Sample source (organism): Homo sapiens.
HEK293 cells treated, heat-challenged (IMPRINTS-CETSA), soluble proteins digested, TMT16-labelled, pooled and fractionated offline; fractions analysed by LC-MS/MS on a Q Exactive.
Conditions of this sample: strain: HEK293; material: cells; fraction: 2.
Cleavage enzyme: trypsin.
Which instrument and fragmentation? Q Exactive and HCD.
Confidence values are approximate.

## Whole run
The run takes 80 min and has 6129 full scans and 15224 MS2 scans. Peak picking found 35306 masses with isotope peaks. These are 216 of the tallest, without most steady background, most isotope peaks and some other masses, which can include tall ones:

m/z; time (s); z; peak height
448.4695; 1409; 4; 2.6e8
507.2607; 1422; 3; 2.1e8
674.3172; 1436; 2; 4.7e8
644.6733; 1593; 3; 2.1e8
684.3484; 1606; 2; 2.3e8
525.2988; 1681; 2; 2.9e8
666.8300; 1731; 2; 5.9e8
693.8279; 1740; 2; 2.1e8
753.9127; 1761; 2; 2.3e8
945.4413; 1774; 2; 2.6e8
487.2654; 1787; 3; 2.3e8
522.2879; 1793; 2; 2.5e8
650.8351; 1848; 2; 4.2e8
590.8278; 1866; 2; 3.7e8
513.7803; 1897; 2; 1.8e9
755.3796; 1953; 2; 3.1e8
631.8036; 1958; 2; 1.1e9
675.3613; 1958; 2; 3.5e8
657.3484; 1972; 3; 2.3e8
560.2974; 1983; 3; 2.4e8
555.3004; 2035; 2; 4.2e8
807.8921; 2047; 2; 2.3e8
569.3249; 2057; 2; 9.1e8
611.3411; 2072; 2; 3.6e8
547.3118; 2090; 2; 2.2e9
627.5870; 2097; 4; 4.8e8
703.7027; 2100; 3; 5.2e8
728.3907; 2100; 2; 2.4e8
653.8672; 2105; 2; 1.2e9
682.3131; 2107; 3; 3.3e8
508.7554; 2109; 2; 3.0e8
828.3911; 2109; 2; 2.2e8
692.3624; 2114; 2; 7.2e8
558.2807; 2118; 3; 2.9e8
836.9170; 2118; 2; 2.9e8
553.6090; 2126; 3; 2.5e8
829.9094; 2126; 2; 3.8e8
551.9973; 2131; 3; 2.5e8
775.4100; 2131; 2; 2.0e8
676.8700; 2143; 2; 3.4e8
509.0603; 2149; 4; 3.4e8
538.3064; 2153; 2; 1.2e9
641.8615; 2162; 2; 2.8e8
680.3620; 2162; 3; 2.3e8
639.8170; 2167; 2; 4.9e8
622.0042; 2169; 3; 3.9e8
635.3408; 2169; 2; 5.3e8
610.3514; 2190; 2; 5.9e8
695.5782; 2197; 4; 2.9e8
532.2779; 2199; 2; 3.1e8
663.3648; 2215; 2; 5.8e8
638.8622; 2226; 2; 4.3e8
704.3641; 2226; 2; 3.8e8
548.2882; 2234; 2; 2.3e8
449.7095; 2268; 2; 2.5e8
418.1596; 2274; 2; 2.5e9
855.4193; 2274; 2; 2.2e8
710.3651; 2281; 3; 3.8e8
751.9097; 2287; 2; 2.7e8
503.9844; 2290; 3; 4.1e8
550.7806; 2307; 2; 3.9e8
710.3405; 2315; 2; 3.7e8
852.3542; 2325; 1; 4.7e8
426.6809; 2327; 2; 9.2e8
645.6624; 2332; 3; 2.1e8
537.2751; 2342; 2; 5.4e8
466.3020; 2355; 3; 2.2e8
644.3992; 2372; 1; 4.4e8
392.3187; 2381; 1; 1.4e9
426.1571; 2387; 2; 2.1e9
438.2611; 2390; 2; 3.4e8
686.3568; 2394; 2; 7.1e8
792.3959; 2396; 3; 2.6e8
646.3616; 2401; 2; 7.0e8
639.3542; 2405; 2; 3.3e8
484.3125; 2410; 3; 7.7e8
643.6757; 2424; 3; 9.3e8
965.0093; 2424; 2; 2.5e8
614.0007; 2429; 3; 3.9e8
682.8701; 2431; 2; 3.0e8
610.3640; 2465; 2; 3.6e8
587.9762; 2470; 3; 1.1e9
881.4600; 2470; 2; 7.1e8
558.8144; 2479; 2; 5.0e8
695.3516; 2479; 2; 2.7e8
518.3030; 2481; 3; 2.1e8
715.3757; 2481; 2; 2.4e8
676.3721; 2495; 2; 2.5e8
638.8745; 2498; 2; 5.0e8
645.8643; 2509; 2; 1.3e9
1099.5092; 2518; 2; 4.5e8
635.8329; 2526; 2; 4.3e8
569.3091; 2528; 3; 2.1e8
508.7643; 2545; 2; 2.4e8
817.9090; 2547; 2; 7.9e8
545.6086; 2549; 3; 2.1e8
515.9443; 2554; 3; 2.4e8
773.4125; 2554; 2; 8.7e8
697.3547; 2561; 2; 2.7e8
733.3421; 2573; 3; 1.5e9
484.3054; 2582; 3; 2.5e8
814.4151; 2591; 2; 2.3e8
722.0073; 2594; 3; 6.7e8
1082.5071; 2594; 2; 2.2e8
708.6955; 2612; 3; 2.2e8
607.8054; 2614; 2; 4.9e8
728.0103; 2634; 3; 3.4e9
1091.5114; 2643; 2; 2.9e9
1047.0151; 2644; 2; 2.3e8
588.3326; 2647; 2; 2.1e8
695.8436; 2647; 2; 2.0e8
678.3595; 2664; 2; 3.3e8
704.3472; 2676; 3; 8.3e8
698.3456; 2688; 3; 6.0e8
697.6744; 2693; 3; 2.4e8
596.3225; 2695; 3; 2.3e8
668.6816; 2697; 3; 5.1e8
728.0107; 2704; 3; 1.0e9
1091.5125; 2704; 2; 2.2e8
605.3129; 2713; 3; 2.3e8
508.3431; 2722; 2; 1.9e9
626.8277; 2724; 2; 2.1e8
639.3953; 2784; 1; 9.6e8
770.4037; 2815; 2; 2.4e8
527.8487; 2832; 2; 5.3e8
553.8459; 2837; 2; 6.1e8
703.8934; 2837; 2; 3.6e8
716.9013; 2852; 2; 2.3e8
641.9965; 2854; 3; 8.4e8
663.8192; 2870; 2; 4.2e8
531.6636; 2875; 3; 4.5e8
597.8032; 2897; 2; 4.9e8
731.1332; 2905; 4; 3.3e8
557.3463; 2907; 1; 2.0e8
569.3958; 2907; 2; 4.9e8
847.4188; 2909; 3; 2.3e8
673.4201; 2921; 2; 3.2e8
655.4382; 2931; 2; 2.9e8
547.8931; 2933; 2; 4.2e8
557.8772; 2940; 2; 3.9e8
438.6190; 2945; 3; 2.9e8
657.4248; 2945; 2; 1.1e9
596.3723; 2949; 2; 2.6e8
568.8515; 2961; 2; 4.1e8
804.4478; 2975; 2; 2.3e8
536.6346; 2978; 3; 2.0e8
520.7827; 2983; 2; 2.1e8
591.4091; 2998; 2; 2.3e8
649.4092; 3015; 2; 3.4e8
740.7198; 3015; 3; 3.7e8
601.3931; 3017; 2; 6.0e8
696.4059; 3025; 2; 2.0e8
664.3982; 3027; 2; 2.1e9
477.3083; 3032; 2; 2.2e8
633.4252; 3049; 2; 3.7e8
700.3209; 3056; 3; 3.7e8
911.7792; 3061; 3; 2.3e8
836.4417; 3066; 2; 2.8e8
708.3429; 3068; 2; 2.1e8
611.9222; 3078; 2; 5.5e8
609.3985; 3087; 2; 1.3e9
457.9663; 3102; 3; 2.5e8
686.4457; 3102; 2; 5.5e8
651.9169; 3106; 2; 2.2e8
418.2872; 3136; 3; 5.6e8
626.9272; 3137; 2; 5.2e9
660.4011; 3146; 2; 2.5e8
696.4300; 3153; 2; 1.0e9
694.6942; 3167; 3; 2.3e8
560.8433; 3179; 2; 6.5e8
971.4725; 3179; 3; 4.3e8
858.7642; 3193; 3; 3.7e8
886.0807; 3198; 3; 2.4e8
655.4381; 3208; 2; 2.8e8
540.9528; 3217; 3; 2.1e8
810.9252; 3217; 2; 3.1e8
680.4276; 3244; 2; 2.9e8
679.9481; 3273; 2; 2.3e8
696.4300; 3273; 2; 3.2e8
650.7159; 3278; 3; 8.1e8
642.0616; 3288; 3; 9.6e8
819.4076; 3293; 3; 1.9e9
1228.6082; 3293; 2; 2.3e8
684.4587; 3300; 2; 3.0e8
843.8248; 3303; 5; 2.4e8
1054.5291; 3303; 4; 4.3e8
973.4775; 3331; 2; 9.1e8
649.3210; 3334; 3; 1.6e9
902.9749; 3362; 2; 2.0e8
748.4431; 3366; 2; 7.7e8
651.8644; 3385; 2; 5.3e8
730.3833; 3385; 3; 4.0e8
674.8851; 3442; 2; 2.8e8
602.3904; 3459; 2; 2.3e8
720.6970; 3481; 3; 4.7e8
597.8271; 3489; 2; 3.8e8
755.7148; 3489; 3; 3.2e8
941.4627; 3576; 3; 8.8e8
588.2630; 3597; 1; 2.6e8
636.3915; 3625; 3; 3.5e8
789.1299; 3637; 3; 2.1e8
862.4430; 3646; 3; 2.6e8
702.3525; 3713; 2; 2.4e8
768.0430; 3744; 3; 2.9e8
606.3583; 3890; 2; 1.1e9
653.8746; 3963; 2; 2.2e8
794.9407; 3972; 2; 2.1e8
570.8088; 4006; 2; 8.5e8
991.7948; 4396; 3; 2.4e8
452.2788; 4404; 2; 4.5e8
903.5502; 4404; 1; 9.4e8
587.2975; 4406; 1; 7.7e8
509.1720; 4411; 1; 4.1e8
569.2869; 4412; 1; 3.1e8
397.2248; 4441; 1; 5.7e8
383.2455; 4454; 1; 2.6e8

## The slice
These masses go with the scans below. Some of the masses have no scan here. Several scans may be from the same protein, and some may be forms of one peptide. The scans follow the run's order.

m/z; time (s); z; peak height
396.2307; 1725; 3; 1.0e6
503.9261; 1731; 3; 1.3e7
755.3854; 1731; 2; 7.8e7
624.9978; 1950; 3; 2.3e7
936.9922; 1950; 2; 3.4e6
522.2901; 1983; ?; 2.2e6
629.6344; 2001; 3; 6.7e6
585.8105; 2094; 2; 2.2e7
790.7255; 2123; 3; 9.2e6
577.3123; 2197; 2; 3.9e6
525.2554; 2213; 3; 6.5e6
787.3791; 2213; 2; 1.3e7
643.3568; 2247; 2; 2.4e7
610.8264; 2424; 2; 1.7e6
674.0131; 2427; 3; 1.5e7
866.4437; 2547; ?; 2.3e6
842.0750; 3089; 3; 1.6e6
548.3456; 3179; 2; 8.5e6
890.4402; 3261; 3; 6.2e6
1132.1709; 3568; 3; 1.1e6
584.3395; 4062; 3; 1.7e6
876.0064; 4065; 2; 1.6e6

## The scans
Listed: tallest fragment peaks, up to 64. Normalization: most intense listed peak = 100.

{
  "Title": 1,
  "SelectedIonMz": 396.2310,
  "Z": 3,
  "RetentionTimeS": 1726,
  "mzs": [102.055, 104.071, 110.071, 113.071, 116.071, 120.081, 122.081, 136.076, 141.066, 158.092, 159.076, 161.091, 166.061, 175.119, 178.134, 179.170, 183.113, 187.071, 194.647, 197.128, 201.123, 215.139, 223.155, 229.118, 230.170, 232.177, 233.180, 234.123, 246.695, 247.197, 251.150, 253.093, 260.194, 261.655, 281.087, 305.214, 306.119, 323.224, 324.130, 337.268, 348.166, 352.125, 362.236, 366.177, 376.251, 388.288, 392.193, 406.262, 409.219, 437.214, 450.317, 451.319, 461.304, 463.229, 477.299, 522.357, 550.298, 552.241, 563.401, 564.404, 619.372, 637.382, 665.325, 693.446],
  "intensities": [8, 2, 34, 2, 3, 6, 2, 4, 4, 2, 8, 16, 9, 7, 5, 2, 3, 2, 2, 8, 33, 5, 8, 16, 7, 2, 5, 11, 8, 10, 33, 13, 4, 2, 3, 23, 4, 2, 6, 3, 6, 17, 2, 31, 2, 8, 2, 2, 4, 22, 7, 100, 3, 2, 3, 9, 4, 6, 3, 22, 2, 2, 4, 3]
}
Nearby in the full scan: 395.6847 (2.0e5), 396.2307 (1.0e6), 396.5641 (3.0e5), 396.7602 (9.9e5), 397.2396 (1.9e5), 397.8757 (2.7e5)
Matched peaks: [(451.319, "y1 +K(tmtpro)"), (522.357, "y2 +A"), (637.382, "y3 +D"), (251.150, "b2 +LH"), (366.177, "b3 +D"), (437.214, "b4 +A"), (550.298, "b5 +L"), (665.325, "b6 +D"), (619.372, "y3-H2O"), (348.166, "b3-H2O"), (223.155, "a2"), (409.219, "a4"), (159.076, "internal DA-CO"), (187.071, "internal DA"), (201.123, "internal LD-CO"), (229.118, "internal LD"), (253.093, "internal HD"), (324.130, "internal HDA"), (110.071, "immonium H"), (305.214, "intact tag")]
Proposed sequence: LHDALDAK(tmtpro)
Certainty: near certain
Source protein: Fumarate hydratase, mitochondrial (FH, P07954)

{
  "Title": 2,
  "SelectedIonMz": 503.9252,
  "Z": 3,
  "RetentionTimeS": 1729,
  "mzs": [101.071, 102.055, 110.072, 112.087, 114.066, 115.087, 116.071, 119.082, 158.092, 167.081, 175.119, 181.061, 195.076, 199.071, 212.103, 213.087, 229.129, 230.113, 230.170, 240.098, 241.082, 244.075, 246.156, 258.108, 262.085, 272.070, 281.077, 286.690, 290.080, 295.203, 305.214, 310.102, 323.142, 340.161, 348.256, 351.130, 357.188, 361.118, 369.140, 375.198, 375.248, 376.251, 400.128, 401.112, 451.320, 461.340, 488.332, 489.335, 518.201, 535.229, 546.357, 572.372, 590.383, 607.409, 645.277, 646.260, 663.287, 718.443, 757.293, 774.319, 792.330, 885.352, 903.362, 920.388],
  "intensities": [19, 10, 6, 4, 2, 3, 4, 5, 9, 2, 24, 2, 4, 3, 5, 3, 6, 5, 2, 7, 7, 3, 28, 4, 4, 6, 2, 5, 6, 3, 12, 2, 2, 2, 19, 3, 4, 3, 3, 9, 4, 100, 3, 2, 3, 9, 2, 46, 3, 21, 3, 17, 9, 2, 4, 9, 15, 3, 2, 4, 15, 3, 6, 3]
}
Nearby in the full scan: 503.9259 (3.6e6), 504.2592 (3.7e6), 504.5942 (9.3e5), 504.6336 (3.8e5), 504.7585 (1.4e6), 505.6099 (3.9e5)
Matched peaks: [(175.119, "y1 +R"), (246.156, "y2 +A"), (375.198, "y3 +E"), (535.229, "y4 +C(cam)"), (663.287, "y5 +Q"), (792.330, "y6 +E"), (920.388, "y7 +Q"), (376.251, "b1 +(tmtpro)-A"), (489.335, "b2 +I"), (590.383, "b3 +T"), (718.443, "b4 +Q"), (158.092, "y1-NH3"), (229.129, "y2-NH3"), (357.188, "y3-H2O"), (518.201, "y4-NH3"), (645.277, "y5-H2O"), (646.260, "y5-NH3"), (323.142, "y5-H2O++"), (774.319, "y6-H2O"), (903.362, "y7-NH3"), (572.372, "b3-H2O"), (348.256, "a1"), (461.340, "a2"), (212.103, "internal TQ-H2O"), (230.113, "internal TQ"), (240.098, "internal QE-H2O"), (258.108, "internal QE"), (262.085, "internal C(cam)E-CO"), (272.070, "internal C(cam)E-H2O"), (290.080, "internal C(cam)E"), (361.118, "internal C(cam)EA"), (101.071, "immonium Q"), (102.055, "immonium E"), (112.087, "immonium R-NH3"), (305.214, "intact tag")]
Proposed sequence: (tmtpro)-AITQEQC(cam)EAR
Certainty: near certain
Source protein: Lysosomal alpha-glucosidase (GAA, P10253)

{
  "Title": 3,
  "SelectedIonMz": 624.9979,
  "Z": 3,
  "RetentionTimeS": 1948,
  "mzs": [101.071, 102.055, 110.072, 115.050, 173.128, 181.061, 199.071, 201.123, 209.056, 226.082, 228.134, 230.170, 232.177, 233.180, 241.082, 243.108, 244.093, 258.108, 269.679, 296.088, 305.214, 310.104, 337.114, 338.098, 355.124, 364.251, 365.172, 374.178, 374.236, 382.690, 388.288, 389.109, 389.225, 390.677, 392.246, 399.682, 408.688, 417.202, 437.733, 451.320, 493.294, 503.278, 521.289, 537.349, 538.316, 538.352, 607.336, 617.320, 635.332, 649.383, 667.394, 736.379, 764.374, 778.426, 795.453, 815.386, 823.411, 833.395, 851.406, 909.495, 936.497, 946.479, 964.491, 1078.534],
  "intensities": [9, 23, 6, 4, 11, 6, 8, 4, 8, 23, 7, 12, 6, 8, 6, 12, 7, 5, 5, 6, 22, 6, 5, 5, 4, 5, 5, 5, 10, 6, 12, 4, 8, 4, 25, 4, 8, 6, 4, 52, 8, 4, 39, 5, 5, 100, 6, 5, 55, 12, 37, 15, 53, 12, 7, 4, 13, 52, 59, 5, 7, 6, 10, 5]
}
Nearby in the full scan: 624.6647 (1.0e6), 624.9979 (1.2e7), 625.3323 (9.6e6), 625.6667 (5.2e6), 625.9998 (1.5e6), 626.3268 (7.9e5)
Matched peaks: [(451.320, "y1 +K(tmtpro)"), (538.352, "y2 +S"), (269.679, "y2++"), (667.394, "y3 +E"), (795.453, "y4 +Q"), (909.495, "y5 +N"), (392.246, "b1 +(tmtpro)-S"), (521.289, "b2 +E"), (635.332, "b3 +N"), (764.374, "b4 +E"), (851.406, "b5 +S"), (964.491, "b6 +L"), (1078.534, "b7 +N"), (649.383, "y3-H2O"), (778.426, "y4-NH3"), (389.225, "y4-H2O++"), (503.278, "b2-H2O"), (617.320, "b3-H2O"), (833.395, "b5-H2O"), (946.479, "b6-H2O"), (364.251, "a1"), (493.294, "a2"), (607.336, "a3"), (736.379, "a4"), (823.411, "a5"), (936.497, "a6"), (173.128, "internal SL-CO"), (201.123, "internal SL"), (226.082, "internal EN-H2O"), (228.134, "internal LN"), (243.108, "internal NQ"), (244.093, "internal EN"), (258.108, "internal QE"), (101.071, "immonium Q"), (102.055, "immonium E"), (305.214, "intact tag")]
Proposed sequence: (tmtpro)-SENESLNQESK(tmtpro)
Certainty: near certain
Source protein: Actin-histidine N-methyltransferase (SETD3, Q86TU7)

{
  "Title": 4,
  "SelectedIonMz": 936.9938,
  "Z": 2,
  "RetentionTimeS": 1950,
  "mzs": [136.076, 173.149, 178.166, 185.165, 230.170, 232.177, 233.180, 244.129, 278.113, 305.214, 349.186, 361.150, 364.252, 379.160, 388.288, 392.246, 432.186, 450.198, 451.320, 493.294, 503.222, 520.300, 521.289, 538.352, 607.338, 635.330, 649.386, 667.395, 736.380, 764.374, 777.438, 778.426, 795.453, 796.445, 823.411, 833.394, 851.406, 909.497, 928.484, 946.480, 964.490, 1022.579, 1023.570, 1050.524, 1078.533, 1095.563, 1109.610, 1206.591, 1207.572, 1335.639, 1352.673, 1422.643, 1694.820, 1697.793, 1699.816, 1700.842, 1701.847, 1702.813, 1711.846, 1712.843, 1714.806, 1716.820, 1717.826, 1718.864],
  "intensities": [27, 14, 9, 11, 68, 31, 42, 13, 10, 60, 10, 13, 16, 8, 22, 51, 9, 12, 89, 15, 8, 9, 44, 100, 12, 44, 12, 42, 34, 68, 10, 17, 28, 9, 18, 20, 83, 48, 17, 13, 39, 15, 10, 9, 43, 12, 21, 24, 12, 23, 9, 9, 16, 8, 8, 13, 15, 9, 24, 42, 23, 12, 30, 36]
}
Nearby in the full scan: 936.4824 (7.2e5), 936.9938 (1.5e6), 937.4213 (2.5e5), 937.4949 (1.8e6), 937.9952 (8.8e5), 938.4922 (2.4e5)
The same neutral mass as scan 3, in a different charge state and at about the same time. The peaks in common include scan 3's b5, b6, b7, y1, y2, y3, y4 and y5.
Matched peaks: [(451.320, "y1 +K(tmtpro)"), (538.352, "y2 +S"), (667.395, "y3 +E"), (795.453, "y4 +Q"), (909.497, "y5 +N"), (1022.579, "y6 +L"), (1109.610, "y7 +S"), (392.246, "b1 +(tmtpro)-S"), (521.289, "b2 +E"), (635.330, "b3 +N"), (764.374, "b4 +E"), (851.406, "b5 +S"), (964.490, "b6 +L"), (1078.533, "b7 +N"), (1206.591, "b8 +Q"), (1335.639, "b9 +E"), (649.386, "y3-H2O"), (777.438, "y4-H2O"), (778.426, "y4-NH3"), (833.394, "b5-H2O"), (946.480, "b6-H2O"), (364.252, "a1"), (493.294, "a2"), (607.338, "a3"), (736.380, "a4"), (823.411, "a5"), (928.484, "p-NH3++"), (305.214, "intact tag")]
Proposed sequence: (tmtpro)-SENESLNQESK(tmtpro)
Certainty: near certain
Source protein: Actin-histidine N-methyltransferase (SETD3, Q86TU7)

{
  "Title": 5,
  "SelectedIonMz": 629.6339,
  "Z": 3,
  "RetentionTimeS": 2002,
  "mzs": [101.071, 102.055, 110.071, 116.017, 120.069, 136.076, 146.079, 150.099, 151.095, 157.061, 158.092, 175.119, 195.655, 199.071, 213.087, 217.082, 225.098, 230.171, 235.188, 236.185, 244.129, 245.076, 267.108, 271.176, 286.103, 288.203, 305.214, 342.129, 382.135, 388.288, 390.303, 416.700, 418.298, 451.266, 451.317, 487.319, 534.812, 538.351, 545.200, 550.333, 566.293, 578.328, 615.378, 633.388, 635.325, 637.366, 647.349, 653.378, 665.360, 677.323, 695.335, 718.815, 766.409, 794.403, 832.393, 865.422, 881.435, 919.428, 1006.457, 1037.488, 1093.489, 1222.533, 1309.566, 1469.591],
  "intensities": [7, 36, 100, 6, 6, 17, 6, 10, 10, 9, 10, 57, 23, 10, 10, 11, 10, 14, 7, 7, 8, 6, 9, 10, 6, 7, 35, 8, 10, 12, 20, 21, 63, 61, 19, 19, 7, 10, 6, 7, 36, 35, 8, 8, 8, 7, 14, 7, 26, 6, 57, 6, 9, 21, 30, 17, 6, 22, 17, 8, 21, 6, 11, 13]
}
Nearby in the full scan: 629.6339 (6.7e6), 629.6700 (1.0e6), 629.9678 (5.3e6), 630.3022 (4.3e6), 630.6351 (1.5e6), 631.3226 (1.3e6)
Matched peaks: [(175.119, "y1 +R"), (288.203, "y2 +I"), (451.266, "y3 +Y"), (566.293, "y4 +D"), (695.335, "y5 +E"), (832.393, "y6 +H"), (416.700, "y6++"), (919.428, "y7 +S"), (1006.457, "y8 +S"), (1093.489, "y9 +S"), (1222.533, "y10 +E"), (1309.566, "y11 +S"), (1469.591, "y12 +C(cam)"), (418.298, "b1 +(tmtpro)-I"), (578.328, "b2 +C(cam)"), (665.360, "b3 +S"), (794.403, "b4 +E"), (881.435, "b5 +S"), (718.815, "b10++"), (158.092, "y1-NH3"), (271.176, "y2-NH3"), (677.323, "y5-H2O"), (647.349, "b3-H2O"), (1037.488, "b7-H2O"), (390.303, "a1"), (550.333, "a2"), (637.366, "a3"), (766.409, "a4"), (199.071, "internal SE-H2O"), (217.082, "internal SE"), (225.098, "internal SH"), (245.076, "internal ED"), (267.108, "internal HE"), (382.135, "internal HED"), (545.200, "internal HEDY"), (102.055, "immonium E"), (110.071, "immonium H"), (136.076, "immonium Y"), (305.214, "intact tag")]
Proposed sequence: (tmtpro)-IC(cam)SESSSHEDYIR
Certainty: near certain
Source protein: Biliverdin reductase A (BLVRA, P53004)

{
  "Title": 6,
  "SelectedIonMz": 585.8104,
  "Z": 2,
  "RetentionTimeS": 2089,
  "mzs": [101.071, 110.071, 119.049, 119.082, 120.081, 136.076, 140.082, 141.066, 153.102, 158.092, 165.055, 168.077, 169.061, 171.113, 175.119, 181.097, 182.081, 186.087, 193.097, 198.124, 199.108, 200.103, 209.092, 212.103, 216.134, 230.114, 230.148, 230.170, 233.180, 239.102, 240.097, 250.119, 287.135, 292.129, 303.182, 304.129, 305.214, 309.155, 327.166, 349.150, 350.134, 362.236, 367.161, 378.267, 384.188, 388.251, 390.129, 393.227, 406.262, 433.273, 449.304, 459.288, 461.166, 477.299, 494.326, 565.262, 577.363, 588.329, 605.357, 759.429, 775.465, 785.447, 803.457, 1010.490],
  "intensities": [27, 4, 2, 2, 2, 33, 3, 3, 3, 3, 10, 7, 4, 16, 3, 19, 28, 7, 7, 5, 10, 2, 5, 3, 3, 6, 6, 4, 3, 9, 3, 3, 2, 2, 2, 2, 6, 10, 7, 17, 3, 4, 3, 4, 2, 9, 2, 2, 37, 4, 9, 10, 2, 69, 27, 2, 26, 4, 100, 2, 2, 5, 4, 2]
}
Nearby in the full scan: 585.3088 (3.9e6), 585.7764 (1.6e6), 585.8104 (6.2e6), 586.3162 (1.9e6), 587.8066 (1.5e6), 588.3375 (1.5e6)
Matched peaks: no ion series assigned
Proposed sequence: unassigned

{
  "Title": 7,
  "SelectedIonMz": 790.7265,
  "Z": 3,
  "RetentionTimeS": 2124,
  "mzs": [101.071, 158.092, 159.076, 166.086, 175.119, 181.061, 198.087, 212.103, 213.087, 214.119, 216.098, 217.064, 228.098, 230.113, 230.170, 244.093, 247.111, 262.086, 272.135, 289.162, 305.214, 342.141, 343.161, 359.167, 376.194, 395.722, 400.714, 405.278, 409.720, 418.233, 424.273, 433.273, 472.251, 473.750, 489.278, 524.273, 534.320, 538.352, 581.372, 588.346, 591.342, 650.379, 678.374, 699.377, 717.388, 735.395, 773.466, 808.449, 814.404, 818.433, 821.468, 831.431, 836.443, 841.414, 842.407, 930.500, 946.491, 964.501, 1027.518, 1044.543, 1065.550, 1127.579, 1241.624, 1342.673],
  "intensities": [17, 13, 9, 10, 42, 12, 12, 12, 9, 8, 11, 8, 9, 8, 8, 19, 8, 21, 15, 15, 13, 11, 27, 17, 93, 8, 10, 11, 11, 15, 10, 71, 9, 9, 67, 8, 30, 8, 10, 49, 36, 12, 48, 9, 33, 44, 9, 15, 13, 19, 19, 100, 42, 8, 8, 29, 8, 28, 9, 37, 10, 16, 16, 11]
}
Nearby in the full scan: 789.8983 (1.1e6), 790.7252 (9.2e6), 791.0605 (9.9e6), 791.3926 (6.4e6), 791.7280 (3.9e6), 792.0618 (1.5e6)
Matched peaks: [(175.119, "y1 +R"), (289.162, "y2 +N"), (376.194, "y3 +S"), (489.278, "y4 +I"), (588.346, "y5 +V"), (717.388, "y6 +E"), (831.431, "y7 +N"), (930.500, "y8 +V"), (1044.543, "y9 +N"), (433.273, "b1 +(tmtpro)-Q"), (534.320, "b2 +T"), (591.342, "b3 +G"), (678.374, "b4 +S"), (735.395, "b5 +G"), (836.443, "b6 +T"), (964.501, "b7 +Q"), (1065.550, "b8 +T"), (158.092, "y1-NH3"), (272.135, "y2-NH3"), (359.167, "y3-NH3"), (472.251, "y4-NH3"), (699.377, "y6-H2O"), (814.404, "y7-NH3"), (1027.518, "y9-NH3"), (1127.579, "y10-CH4SO"), (1241.624, "y11-CH4SO"), (1342.673, "y12-CH4SO"), (818.433, "b6-H2O"), (946.491, "b7-H2O"), (405.278, "a1"), (650.379, "a4"), (808.449, "a6"), (159.076, "internal TG"), (198.087, "internal TN-H2O"), (212.103, "internal TQ-H2O"), (214.119, "internal NV"), (216.098, "internal TN"), (230.113, "internal TQ"), (244.093, "internal NE"), (262.086, "internal NM(ox)"), (343.161, "internal VNE"), (101.071, "immonium Q"), (305.214, "intact tag")]
Proposed sequence: (tmtpro)-QTGSGTQTNM(ox)NVNEVISNR
Certainty: near certain
Source protein: Fumarate hydratase, mitochondrial (FH, P07954)

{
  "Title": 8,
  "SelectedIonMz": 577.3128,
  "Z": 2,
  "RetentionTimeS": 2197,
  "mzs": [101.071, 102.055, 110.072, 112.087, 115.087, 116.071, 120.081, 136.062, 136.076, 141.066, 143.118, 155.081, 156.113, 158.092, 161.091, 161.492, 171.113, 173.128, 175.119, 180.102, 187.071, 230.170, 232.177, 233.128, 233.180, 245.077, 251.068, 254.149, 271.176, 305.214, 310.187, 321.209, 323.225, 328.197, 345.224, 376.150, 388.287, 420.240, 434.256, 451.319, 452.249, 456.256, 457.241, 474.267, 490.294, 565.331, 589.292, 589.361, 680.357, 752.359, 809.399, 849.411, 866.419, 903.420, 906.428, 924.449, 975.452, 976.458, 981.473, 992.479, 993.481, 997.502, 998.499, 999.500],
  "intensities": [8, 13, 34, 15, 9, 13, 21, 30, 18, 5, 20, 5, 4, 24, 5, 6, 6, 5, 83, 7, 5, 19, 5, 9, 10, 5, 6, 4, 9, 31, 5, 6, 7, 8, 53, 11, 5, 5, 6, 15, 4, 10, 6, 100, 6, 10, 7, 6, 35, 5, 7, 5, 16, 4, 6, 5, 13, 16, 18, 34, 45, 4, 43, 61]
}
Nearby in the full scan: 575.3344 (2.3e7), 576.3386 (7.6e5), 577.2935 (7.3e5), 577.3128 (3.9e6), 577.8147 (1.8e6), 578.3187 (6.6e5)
Matched peaks: [(175.119, "y1 +R"), (345.224, "y3 +GL"), (474.267, "y4 +E"), (589.292, "y5 +D"), (752.359, "y6 +Y"), (565.331, "b2 +(tmtpro)-PY"), (680.357, "b3 +D"), (809.399, "b4 +E"), (866.419, "b5 +G"), (158.092, "y1-NH3"), (271.176, "y2-NH3"), (328.197, "y3-NH3"), (456.256, "y4-H2O"), (457.241, "y4-NH3"), (102.055, "immonium E"), (112.087, "immonium R-NH3"), (136.076, "immonium Y"), (305.214, "intact tag")]
Proposed sequence: (tmtpro)-PYDEGLR
Certainty: near certain
Source protein: Lysosomal alpha-glucosidase (GAA, P10253)

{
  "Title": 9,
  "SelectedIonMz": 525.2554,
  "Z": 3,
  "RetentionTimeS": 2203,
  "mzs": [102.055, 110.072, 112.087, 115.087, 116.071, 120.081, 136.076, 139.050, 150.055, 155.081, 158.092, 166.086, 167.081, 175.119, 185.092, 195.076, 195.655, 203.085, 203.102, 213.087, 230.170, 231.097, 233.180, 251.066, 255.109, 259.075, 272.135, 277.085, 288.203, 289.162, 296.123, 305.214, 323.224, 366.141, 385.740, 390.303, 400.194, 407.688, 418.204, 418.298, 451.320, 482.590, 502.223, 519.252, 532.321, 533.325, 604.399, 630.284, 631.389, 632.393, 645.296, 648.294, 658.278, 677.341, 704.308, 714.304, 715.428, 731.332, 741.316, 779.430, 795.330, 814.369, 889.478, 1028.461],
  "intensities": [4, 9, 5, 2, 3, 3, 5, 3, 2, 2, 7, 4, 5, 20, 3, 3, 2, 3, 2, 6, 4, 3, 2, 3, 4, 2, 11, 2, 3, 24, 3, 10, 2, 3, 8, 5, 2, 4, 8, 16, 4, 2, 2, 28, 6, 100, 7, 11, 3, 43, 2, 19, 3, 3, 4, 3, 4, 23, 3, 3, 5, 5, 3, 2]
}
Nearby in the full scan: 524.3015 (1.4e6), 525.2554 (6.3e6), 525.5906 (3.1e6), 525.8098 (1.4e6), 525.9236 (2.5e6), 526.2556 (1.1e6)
Matched peaks: [(175.119, "y1 +R"), (289.162, "y2 +N"), (418.204, "y3 +E"), (519.252, "y4 +T"), (648.294, "y5 +E"), (795.330, "y6 +M(ox)"), (418.298, "b1 +(tmtpro)-L"), (533.325, "b2 +D"), (632.393, "b3 +V"), (779.430, "b4 +M(ox)"), (158.092, "y1-NH3"), (272.135, "y2-NH3"), (400.194, "y3-H2O"), (502.223, "y4-NH3"), (630.284, "y5-H2O"), (731.332, "y6-CH4SO"), (715.428, "b4-CH4SO"), (390.303, "a1"), (604.399, "a3"), (203.102, "internal ET-CO"), (213.087, "internal ET-H2O"), (231.097, "internal ET"), (259.075, "internal M(ox)E-H2O"), (277.085, "internal M(ox)E"), (102.055, "immonium E"), (112.087, "immonium R-NH3"), (305.214, "intact tag")]
Proposed sequence: (tmtpro)-LDVM(ox)M(ox)ETENR
Certainty: near certain
Source protein: Lysosomal alpha-glucosidase (GAA, P10253)

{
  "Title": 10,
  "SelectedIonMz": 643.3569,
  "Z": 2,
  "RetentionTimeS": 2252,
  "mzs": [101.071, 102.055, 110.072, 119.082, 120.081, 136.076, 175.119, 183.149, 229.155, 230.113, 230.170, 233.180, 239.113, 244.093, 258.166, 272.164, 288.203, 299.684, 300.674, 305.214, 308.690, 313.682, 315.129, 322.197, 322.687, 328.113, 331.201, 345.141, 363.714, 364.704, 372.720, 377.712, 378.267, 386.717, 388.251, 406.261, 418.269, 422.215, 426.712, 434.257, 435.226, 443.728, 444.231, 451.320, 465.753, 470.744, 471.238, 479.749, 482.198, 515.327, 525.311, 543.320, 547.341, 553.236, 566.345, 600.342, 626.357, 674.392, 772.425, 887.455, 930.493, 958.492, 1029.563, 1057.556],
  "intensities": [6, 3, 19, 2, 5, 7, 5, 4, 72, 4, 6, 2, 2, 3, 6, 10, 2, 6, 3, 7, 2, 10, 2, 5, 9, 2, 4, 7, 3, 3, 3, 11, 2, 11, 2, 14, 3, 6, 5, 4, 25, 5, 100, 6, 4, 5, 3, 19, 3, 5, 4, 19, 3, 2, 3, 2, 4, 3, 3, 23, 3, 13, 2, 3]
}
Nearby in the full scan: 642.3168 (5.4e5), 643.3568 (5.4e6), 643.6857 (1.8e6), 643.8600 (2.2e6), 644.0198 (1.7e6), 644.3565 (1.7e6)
Matched peaks: [(229.155, "y2 +PL"), (406.261, "b1 +(tmtpro)-T"), (543.320, "b2 +H"), (772.425, "b4 +TQ"), (386.717, "b4++"), (887.455, "b5 +D"), (444.231, "b5++"), (958.492, "b6 +A"), (479.749, "b6++"), (1057.556, "b7 +V"), (525.311, "b2-H2O"), (626.357, "b3-H2O"), (377.712, "b4-H2O++"), (435.226, "b5-H2O++"), (470.744, "b6-H2O++"), (471.238, "b6-NH3++"), (378.267, "a1"), (515.327, "a2"), (930.493, "a6"), (1029.563, "a7"), (230.113, "internal TQ"), (239.113, "internal HT"), (244.093, "internal QD"), (315.129, "internal QDA"), (345.141, "internal TQD"), (482.198, "internal HTQD"), (101.071, "immonium Q"), (110.072, "immonium H"), (305.214, "intact tag")]
Proposed sequence: (tmtpro)-THTQDAVPL
Certainty: near certain
Source protein: Fumarate hydratase, mitochondrial (FH, P07954)

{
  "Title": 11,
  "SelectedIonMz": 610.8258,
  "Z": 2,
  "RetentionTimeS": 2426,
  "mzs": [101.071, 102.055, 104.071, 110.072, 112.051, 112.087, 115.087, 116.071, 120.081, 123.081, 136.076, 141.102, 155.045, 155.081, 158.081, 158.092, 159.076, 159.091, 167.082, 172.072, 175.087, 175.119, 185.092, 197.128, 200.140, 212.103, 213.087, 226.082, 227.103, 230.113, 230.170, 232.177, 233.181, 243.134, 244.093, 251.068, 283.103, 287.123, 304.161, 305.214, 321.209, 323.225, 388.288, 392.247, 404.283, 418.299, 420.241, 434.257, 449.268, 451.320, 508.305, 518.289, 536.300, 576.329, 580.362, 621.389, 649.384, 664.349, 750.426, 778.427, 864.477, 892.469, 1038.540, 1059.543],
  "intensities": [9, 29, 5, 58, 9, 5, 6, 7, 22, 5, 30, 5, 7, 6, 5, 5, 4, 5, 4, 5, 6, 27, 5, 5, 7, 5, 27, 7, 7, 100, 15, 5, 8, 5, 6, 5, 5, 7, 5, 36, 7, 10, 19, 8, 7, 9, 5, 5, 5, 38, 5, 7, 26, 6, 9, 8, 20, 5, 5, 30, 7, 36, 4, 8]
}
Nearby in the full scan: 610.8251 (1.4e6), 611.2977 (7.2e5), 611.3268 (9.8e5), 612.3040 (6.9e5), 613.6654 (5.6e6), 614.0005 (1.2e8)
Matched peaks: [(230.113, "y2 +PN"), (392.247, "b1 +(tmtpro)-S"), (449.268, "b2 +G"), (536.300, "b3 +S"), (649.384, "b4 +L"), (778.427, "b5 +E"), (892.469, "b6 +N"), (212.103, "y2-H2O"), (213.087, "y2-NH3"), (518.289, "b3-H2O"), (508.305, "a3"), (621.389, "a4"), (750.426, "a5"), (864.477, "a6"), (102.055, "immonium E"), (305.214, "intact tag")]
Proposed sequence: (tmtpro)-SGSLENVPN
Certainty: near certain
Source protein: Biliverdin reductase A (BLVRA, P53004)

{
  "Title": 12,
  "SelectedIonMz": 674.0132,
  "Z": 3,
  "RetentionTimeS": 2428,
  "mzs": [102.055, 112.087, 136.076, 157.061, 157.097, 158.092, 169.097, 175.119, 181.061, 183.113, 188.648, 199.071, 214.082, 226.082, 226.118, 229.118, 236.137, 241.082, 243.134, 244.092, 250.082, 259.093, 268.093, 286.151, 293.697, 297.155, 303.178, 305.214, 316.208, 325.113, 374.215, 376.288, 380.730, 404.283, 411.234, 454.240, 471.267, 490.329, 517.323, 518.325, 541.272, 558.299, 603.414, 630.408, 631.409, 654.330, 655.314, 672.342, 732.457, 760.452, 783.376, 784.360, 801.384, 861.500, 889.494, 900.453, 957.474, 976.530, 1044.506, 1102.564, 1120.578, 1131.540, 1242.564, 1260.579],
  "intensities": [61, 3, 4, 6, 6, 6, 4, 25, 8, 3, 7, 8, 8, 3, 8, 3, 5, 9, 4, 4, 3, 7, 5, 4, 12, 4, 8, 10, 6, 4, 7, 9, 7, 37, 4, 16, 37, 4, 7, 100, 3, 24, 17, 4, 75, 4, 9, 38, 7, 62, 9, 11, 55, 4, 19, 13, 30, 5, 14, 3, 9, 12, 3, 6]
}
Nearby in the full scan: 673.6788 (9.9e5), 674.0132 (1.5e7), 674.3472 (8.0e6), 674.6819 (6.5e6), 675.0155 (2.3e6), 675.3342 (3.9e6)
Matched peaks: [(175.119, "y1 +R"), (303.178, "y3 +GA"), (374.215, "y4 +A"), (471.267, "y5 +P"), (236.137, "y5++"), (558.299, "y6 +S"), (672.342, "y7 +N"), (801.384, "y8 +E"), (900.453, "y9 +V"), (957.474, "y10 +G"), (1044.506, "y11 +S"), (1131.540, "y12 +S"), (1260.579, "y13 +E"), (404.283, "b1 +(tmtpro)-V"), (518.325, "b2 +N"), (631.409, "b3 +L"), (760.452, "b4 +E"), (889.494, "b5 +E"), (976.530, "b6 +S"), (1120.578, "b8 +SG"), (158.092, "y1-NH3"), (286.151, "y3-NH3"), (454.240, "y5-NH3"), (541.272, "y6-NH3"), (654.330, "y7-H2O"), (655.314, "y7-NH3"), (783.376, "y8-H2O"), (784.360, "y8-NH3"), (1242.564, "y13-H2O"), (1102.564, "b8-H2O"), (376.288, "a1"), (490.329, "a2"), (603.414, "a3"), (732.457, "a4"), (861.500, "a5"), (157.097, "internal GV"), (169.097, "internal PA"), (226.082, "internal EN-H2O"), (226.118, "internal PAG"), (229.118, "internal VE"), (241.082, "internal EE-H2O"), (243.134, "internal LE"), (244.092, "internal EN"), (259.093, "internal EE"), (297.155, "internal PAGA"), (102.055, "immonium E"), (112.087, "immonium R-NH3"), (305.214, "intact tag")]
Proposed sequence: (tmtpro)-VNLEESSGVENSPAGAR
Certainty: near certain
Source protein: Sec1 family domain-containing protein 1 (SCFD1, Q8WVM8)

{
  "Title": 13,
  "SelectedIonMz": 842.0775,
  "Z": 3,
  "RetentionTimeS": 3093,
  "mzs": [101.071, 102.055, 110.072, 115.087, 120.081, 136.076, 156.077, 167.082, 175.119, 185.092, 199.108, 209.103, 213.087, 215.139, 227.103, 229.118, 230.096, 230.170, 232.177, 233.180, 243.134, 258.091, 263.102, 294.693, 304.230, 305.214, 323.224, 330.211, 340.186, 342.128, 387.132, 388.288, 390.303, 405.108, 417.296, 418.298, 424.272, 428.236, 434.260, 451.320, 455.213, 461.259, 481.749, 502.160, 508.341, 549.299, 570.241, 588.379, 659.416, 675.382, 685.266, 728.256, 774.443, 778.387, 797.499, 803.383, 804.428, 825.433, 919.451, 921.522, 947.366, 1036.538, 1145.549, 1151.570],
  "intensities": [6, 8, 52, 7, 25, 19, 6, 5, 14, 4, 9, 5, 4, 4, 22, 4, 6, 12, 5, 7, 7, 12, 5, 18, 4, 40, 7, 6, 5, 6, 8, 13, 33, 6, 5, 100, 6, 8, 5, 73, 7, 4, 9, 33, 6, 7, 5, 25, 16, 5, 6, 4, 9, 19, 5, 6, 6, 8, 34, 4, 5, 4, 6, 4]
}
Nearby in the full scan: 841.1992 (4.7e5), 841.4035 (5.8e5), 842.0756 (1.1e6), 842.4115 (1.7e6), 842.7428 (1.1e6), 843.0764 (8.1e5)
Matched peaks: [(451.320, "y1 +K(tmtpro)"), (588.379, "y2 +H"), (294.693, "y2++"), (659.416, "y3 +A"), (330.211, "y3++"), (774.443, "y4 +D"), (461.259, "y5++ +F"), (1036.538, "y6 +D"), (1151.570, "y7 +D"), (803.383, "y11++"), (418.298, "b1 +(tmtpro)-L"), (675.382, "b3 +PC(cam)"), (804.428, "b4 +E"), (919.451, "b5 +D"), (1145.549, "b7 +PE"), (390.303, "a1"), (185.092, "internal DP-CO"), (199.108, "internal PE-CO"), (209.103, "internal AH"), (213.087, "internal DP"), (215.139, "internal EL-CO"), (227.103, "internal PE"), (229.118, "internal LD"), (230.096, "internal PC(cam)-CO"), (243.134, "internal EL"), (258.091, "internal PC(cam)"), (263.102, "internal DF"), (340.186, "internal PEL"), (342.128, "internal EDP"), (387.132, "internal PC(cam)E"), (405.108, "internal C(cam)ED"), (455.213, "internal DPEL"), (502.160, "internal PC(cam)ED"), (570.241, "internal PELDD"), (685.266, "internal PELDDD"), (728.256, "internal PC(cam)EDPE"), (102.055, "immonium E"), (110.072, "immonium H"), (120.081, "immonium F"), (305.214, "intact tag")]
Proposed sequence: (tmtpro)-LPC(cam)EDPELDDDFDAHK(tmtpro)
Certainty: near certain
Source protein: Histone-lysine N-methyltransferase 2D (KMT2D, O14686)

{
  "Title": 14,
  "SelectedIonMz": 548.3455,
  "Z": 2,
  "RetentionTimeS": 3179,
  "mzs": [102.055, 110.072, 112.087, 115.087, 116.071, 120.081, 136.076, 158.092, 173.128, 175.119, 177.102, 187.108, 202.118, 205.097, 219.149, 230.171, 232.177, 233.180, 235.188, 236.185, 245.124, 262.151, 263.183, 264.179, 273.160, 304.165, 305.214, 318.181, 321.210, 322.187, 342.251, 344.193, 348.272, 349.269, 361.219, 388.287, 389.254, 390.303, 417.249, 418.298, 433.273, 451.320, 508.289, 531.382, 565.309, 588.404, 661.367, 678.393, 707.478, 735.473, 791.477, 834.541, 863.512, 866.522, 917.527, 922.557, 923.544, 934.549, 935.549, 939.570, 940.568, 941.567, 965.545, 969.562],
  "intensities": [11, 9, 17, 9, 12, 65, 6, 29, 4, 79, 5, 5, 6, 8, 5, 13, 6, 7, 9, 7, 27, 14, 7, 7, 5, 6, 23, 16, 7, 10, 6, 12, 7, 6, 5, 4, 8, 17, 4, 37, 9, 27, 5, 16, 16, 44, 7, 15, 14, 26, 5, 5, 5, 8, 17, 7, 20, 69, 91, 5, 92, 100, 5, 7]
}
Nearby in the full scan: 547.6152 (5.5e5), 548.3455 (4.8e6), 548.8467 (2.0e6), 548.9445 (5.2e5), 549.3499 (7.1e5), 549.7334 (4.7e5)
Matched peaks: [(175.119, "y1 +R"), (262.151, "y2 +S"), (361.219, "y3 +V"), (508.289, "y4 +F"), (565.309, "y5 +G"), (678.393, "y6 +I"), (418.298, "b1 +(tmtpro)-L"), (531.382, "b2 +I"), (588.404, "b3 +G"), (735.473, "b4 +F"), (834.541, "b5 +V"), (158.092, "y1-NH3"), (245.124, "y2-NH3"), (344.193, "y3-NH3"), (661.367, "y6-NH3"), (390.303, "a1"), (707.478, "a4"), (304.165, "internal GFV"), (318.181, "internal IGF"), (417.249, "internal IGFV"), (112.087, "immonium R-NH3"), (120.081, "immonium F"), (305.214, "intact tag")]
Proposed sequence: (tmtpro)-LIGFVSR
Certainty: near certain
Source protein: Biliverdin reductase A (BLVRA, P53004)

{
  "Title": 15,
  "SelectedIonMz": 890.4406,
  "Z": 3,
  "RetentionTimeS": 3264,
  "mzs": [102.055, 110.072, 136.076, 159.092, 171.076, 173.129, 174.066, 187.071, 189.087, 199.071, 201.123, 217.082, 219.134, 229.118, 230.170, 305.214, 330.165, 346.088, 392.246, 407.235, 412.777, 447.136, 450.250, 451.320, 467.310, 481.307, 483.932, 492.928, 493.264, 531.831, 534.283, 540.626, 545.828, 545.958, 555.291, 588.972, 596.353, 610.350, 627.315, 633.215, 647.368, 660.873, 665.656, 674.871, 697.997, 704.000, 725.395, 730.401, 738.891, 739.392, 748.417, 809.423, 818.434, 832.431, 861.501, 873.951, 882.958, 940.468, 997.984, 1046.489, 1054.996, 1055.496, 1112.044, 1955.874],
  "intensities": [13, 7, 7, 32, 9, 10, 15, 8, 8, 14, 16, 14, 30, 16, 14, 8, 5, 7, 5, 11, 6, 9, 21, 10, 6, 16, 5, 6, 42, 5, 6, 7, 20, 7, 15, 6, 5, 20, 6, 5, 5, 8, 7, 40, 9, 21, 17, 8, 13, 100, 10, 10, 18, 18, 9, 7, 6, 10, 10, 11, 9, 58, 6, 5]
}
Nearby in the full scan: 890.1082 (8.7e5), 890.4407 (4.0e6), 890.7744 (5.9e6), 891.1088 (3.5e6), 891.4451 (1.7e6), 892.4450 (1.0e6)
Matched peaks: [(219.134, "y2 +SL"), (392.246, "b1 +(tmtpro)-S"), (412.777, "b2++ +K(tmtpro)"), (481.307, "b3++ +H"), (545.828, "b4++ +E"), (610.350, "b5++ +E"), (674.871, "b6++ +E"), (739.392, "b7++ +E"), (832.431, "b8++ +W"), (882.958, "b9++ +T"), (940.468, "b10++ +D"), (997.984, "b11++ +D"), (1055.496, "b12++ +D"), (1112.044, "b13++ +L"), (201.123, "y2-H2O"), (330.165, "y3-H2O"), (873.951, "b9-H2O++"), (1046.489, "b12-H2O++"), (189.087, "internal TD-CO"), (199.071, "internal TD-H2O"), (217.082, "internal TD"), (229.118, "internal DL"), (346.088, "internal DDD"), (447.136, "internal TDDD"), (102.055, "immonium E"), (110.072, "immonium H"), (159.092, "immonium W"), (305.214, "intact tag")]
Proposed sequence: (tmtpro)-SK(tmtpro)HEEEEWTDDDLVESL
Certainty: near certain
Source protein: Cyclin-H (CCNH, P51946)

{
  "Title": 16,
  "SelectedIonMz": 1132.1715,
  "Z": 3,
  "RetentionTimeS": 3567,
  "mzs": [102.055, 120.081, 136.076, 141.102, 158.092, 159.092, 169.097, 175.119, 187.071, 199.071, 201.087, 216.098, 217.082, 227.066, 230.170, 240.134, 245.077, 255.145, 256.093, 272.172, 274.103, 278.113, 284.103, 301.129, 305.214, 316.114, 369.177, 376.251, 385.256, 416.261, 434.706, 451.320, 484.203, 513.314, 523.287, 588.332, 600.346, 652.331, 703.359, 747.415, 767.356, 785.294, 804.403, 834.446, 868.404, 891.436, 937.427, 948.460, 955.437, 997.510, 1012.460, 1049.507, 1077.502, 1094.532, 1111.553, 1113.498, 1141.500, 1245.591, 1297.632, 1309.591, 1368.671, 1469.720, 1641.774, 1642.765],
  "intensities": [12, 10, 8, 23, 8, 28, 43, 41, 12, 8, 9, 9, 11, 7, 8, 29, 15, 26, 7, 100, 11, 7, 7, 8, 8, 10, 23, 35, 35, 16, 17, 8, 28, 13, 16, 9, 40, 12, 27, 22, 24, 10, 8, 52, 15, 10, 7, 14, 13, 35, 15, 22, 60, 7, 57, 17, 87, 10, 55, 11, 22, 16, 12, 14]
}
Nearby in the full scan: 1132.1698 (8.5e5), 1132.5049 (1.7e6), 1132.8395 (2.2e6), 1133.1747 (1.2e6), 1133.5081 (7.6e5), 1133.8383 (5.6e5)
Matched peaks: [(175.119, "y1 +R"), (272.172, "y2 +P"), (385.256, "y3 +L"), (513.314, "y4 +Q"), (600.346, "y5 +S"), (747.415, "y6 +F"), (834.446, "y7 +S"), (997.510, "y8 +Y"), (1111.553, "y9 +N"), (1297.632, "y10 +W"), (1368.671, "y11 +A"), (1469.720, "y12 +T"), (1641.774, "y14 +GD"), (376.251, "b1 +(tmtpro)-A"), (523.287, "b2 +M(ox)"), (652.331, "b3 +E"), (767.356, "b4 +D"), (868.404, "b5 +T"), (955.437, "b6 +S"), (1012.460, "b7 +G"), (1141.500, "b8 +E"), (1309.591, "b10 +PA"), (158.092, "y1-NH3"), (255.145, "y2-NH3"), (1094.532, "y9-NH3"), (588.332, "b3-CH4SO"), (703.359, "b4-CH4SO"), (804.403, "b5-CH4SO"), (891.436, "b6-CH4SO"), (937.427, "b6-H2O"), (948.460, "b7-CH4SO"), (1077.502, "b8-CH4SO"), (1245.591, "b10-CH4SO"), (1113.498, "a8"), (141.102, "internal PA-CO"), (169.097, "internal PA"), (187.071, "internal GE"), (199.071, "internal DT-H2O"), (201.087, "internal AE"), (216.098, "internal SQ"), (217.082, "internal DT"), (227.066, "internal ED-H2O"), (240.134, "internal PAA"), (245.077, "internal ED"), (256.093, "internal SGE-H2O"), (274.103, "internal SGE"), (278.113, "internal NY"), (301.129, "internal WN"), (316.114, "internal AED"), (369.177, "internal EPAA"), (484.203, "internal PAAED"), (102.055, "immonium E"), (120.081, "immonium F"), (136.076, "immonium Y"), (159.092, "immonium W"), (305.214, "intact tag"), (1642.765, "y14 isotope")]
Proposed sequence: (tmtpro)-AM(ox)EDTSGEPAAEDEGDTAWNYSFSQLPR
Certainty: near certain
Source protein: Telomerase Cajal body protein 1 (WRAP53, Q9BUR4)

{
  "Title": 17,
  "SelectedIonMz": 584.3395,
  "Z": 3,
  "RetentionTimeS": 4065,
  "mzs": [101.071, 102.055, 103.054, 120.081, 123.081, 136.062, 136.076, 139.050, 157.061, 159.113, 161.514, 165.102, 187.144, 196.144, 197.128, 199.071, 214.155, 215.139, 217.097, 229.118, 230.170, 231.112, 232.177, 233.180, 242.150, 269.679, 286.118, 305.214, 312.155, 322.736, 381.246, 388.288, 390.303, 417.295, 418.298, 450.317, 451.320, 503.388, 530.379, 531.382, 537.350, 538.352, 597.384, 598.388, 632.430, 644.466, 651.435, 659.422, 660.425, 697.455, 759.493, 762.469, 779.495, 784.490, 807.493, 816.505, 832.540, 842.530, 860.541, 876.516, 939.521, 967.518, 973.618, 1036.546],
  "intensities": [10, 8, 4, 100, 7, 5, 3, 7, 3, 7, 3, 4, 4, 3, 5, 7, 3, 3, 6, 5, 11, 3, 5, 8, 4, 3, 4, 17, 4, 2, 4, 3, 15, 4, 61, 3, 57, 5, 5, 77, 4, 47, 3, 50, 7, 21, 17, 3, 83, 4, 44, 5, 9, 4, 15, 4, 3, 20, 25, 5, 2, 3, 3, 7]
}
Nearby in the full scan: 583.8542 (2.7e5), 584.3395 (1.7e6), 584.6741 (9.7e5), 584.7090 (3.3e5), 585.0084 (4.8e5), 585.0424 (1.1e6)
Matched peaks: [(451.320, "y1 +K(tmtpro)"), (598.388, "y2 +F"), (697.455, "y3 +V"), (784.490, "y4 +S"), (418.298, "b1 +(tmtpro)-L"), (531.382, "b2 +L"), (660.425, "b3 +E"), (807.493, "b4 +F"), (967.518, "b5 +C(cam)"), (1036.546, "b6-H2O"), (390.303, "a1"), (503.388, "a2"), (632.430, "a3"), (779.495, "a4"), (102.055, "immonium E"), (120.081, "immonium F"), (305.214, "intact tag")]
Proposed sequence: (tmtpro)-LLEFC(cam)SVFK(tmtpro)
Certainty: near certain
Source protein: Cyclin-H (CCNH, P51946)

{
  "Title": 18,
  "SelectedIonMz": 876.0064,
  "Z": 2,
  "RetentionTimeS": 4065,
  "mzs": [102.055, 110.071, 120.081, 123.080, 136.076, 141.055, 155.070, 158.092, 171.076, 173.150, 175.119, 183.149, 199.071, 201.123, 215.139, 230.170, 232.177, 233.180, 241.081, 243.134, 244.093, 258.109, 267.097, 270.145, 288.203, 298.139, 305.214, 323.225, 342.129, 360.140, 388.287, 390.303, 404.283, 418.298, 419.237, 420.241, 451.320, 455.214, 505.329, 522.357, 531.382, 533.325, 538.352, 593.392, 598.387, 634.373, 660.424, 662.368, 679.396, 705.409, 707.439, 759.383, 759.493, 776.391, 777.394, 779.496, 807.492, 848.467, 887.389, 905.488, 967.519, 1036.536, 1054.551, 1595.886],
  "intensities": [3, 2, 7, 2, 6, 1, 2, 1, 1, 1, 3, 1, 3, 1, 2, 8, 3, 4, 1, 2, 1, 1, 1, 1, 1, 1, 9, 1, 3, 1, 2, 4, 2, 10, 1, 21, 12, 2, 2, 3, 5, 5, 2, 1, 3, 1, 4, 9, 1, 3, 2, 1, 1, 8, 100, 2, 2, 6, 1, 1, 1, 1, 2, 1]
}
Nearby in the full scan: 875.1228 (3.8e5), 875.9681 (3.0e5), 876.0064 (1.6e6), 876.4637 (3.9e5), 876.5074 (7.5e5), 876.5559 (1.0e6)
Same neutral mass as scan 17, in a different charge state and at about the same time. Recurring here: scan 17's b1, b2, b3, b4, b5, y1 and y2.
Matched peaks: [(451.320, "y1 +K(tmtpro)"), (598.387, "y2 +F"), (418.298, "b1 +(tmtpro)-L"), (531.382, "b2 +L"), (660.424, "b3 +E"), (807.492, "b4 +F"), (967.519, "b5 +C(cam)"), (1054.551, "b6 +S"), (1036.536, "b6-H2O"), (390.303, "a1"), (779.496, "a4"), (102.055, "immonium E"), (120.081, "immonium F"), (305.214, "intact tag")]
Proposed sequence: (tmtpro)-LLEFC(cam)SVFK(tmtpro)
Certainty: near certain
Source protein: Cyclin-H (CCNH, P51946)

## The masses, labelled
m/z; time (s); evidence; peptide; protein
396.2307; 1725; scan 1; LHDALDAK(tmtpro); FH
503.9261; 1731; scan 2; (tmtpro)-AITQEQC(cam)EAR; GAA
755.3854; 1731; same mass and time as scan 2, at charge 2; (tmtpro)-AITQEQC(cam)EAR; GAA
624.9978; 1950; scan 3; (tmtpro)-SENESLNQESK(tmtpro); SETD3
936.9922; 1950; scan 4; (tmtpro)-SENESLNQESK(tmtpro); SETD3
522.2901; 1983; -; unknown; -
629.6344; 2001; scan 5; (tmtpro)-IC(cam)SESSSHEDYIR; BLVRA
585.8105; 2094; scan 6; unknown; -
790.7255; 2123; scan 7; (tmtpro)-QTGSGTQTNM(ox)NVNEVISNR; FH
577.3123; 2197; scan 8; (tmtpro)-PYDEGLR; GAA
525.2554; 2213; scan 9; (tmtpro)-LDVM(ox)M(ox)ETENR; GAA
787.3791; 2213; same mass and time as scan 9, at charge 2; (tmtpro)-LDVM(ox)M(ox)ETENR; GAA
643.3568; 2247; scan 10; (tmtpro)-THTQDAVPL; FH
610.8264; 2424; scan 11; (tmtpro)-SGSLENVPN; BLVRA
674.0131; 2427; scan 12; (tmtpro)-VNLEESSGVENSPAGAR; SCFD1
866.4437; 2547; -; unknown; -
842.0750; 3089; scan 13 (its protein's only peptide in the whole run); (tmtpro)-LPC(cam)EDPELDDDFDAHK(tmtpro); KMT2D (rests on one peptide)
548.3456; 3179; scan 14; (tmtpro)-LIGFVSR; BLVRA
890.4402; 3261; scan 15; (tmtpro)-SK(tmtpro)HEEEEWTDDDLVESL; CCNH
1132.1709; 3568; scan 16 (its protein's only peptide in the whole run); (tmtpro)-AM(ox)EDTSGEPAAEDEGDTAWNYSFSQLPR; WRAP53 (rests on one peptide)
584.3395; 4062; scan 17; (tmtpro)-LLEFC(cam)SVFK(tmtpro); CCNH
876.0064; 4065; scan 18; (tmtpro)-LLEFC(cam)SVFK(tmtpro); CCNH

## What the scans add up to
- Scans 1, 7 and 10: 3 peptides of Fumarate hydratase, mitochondrial (FH, P07954). These scans cover residues 142-160, 214-221 and 234-242 of its 510 residues.
- Scans 2, 8 and 9: 3 peptides of Lysosomal alpha-glucosidase (GAA, P10253). These scans cover residues 97-106, 169-178 and 457-463 of its 952 residues.
- Scans 5, 11 and 14: 3 peptides of Biliverdin reductase A (BLVRA, P53004). These scans cover residues 39-45, 73-85 and 235-243 of its 296 residues.
- Scans 15, 17 and 18: 2 peptides of Cyclin-H (CCNH, P51946). These scans cover residues 64-72 and 307-323 of its 323 residues.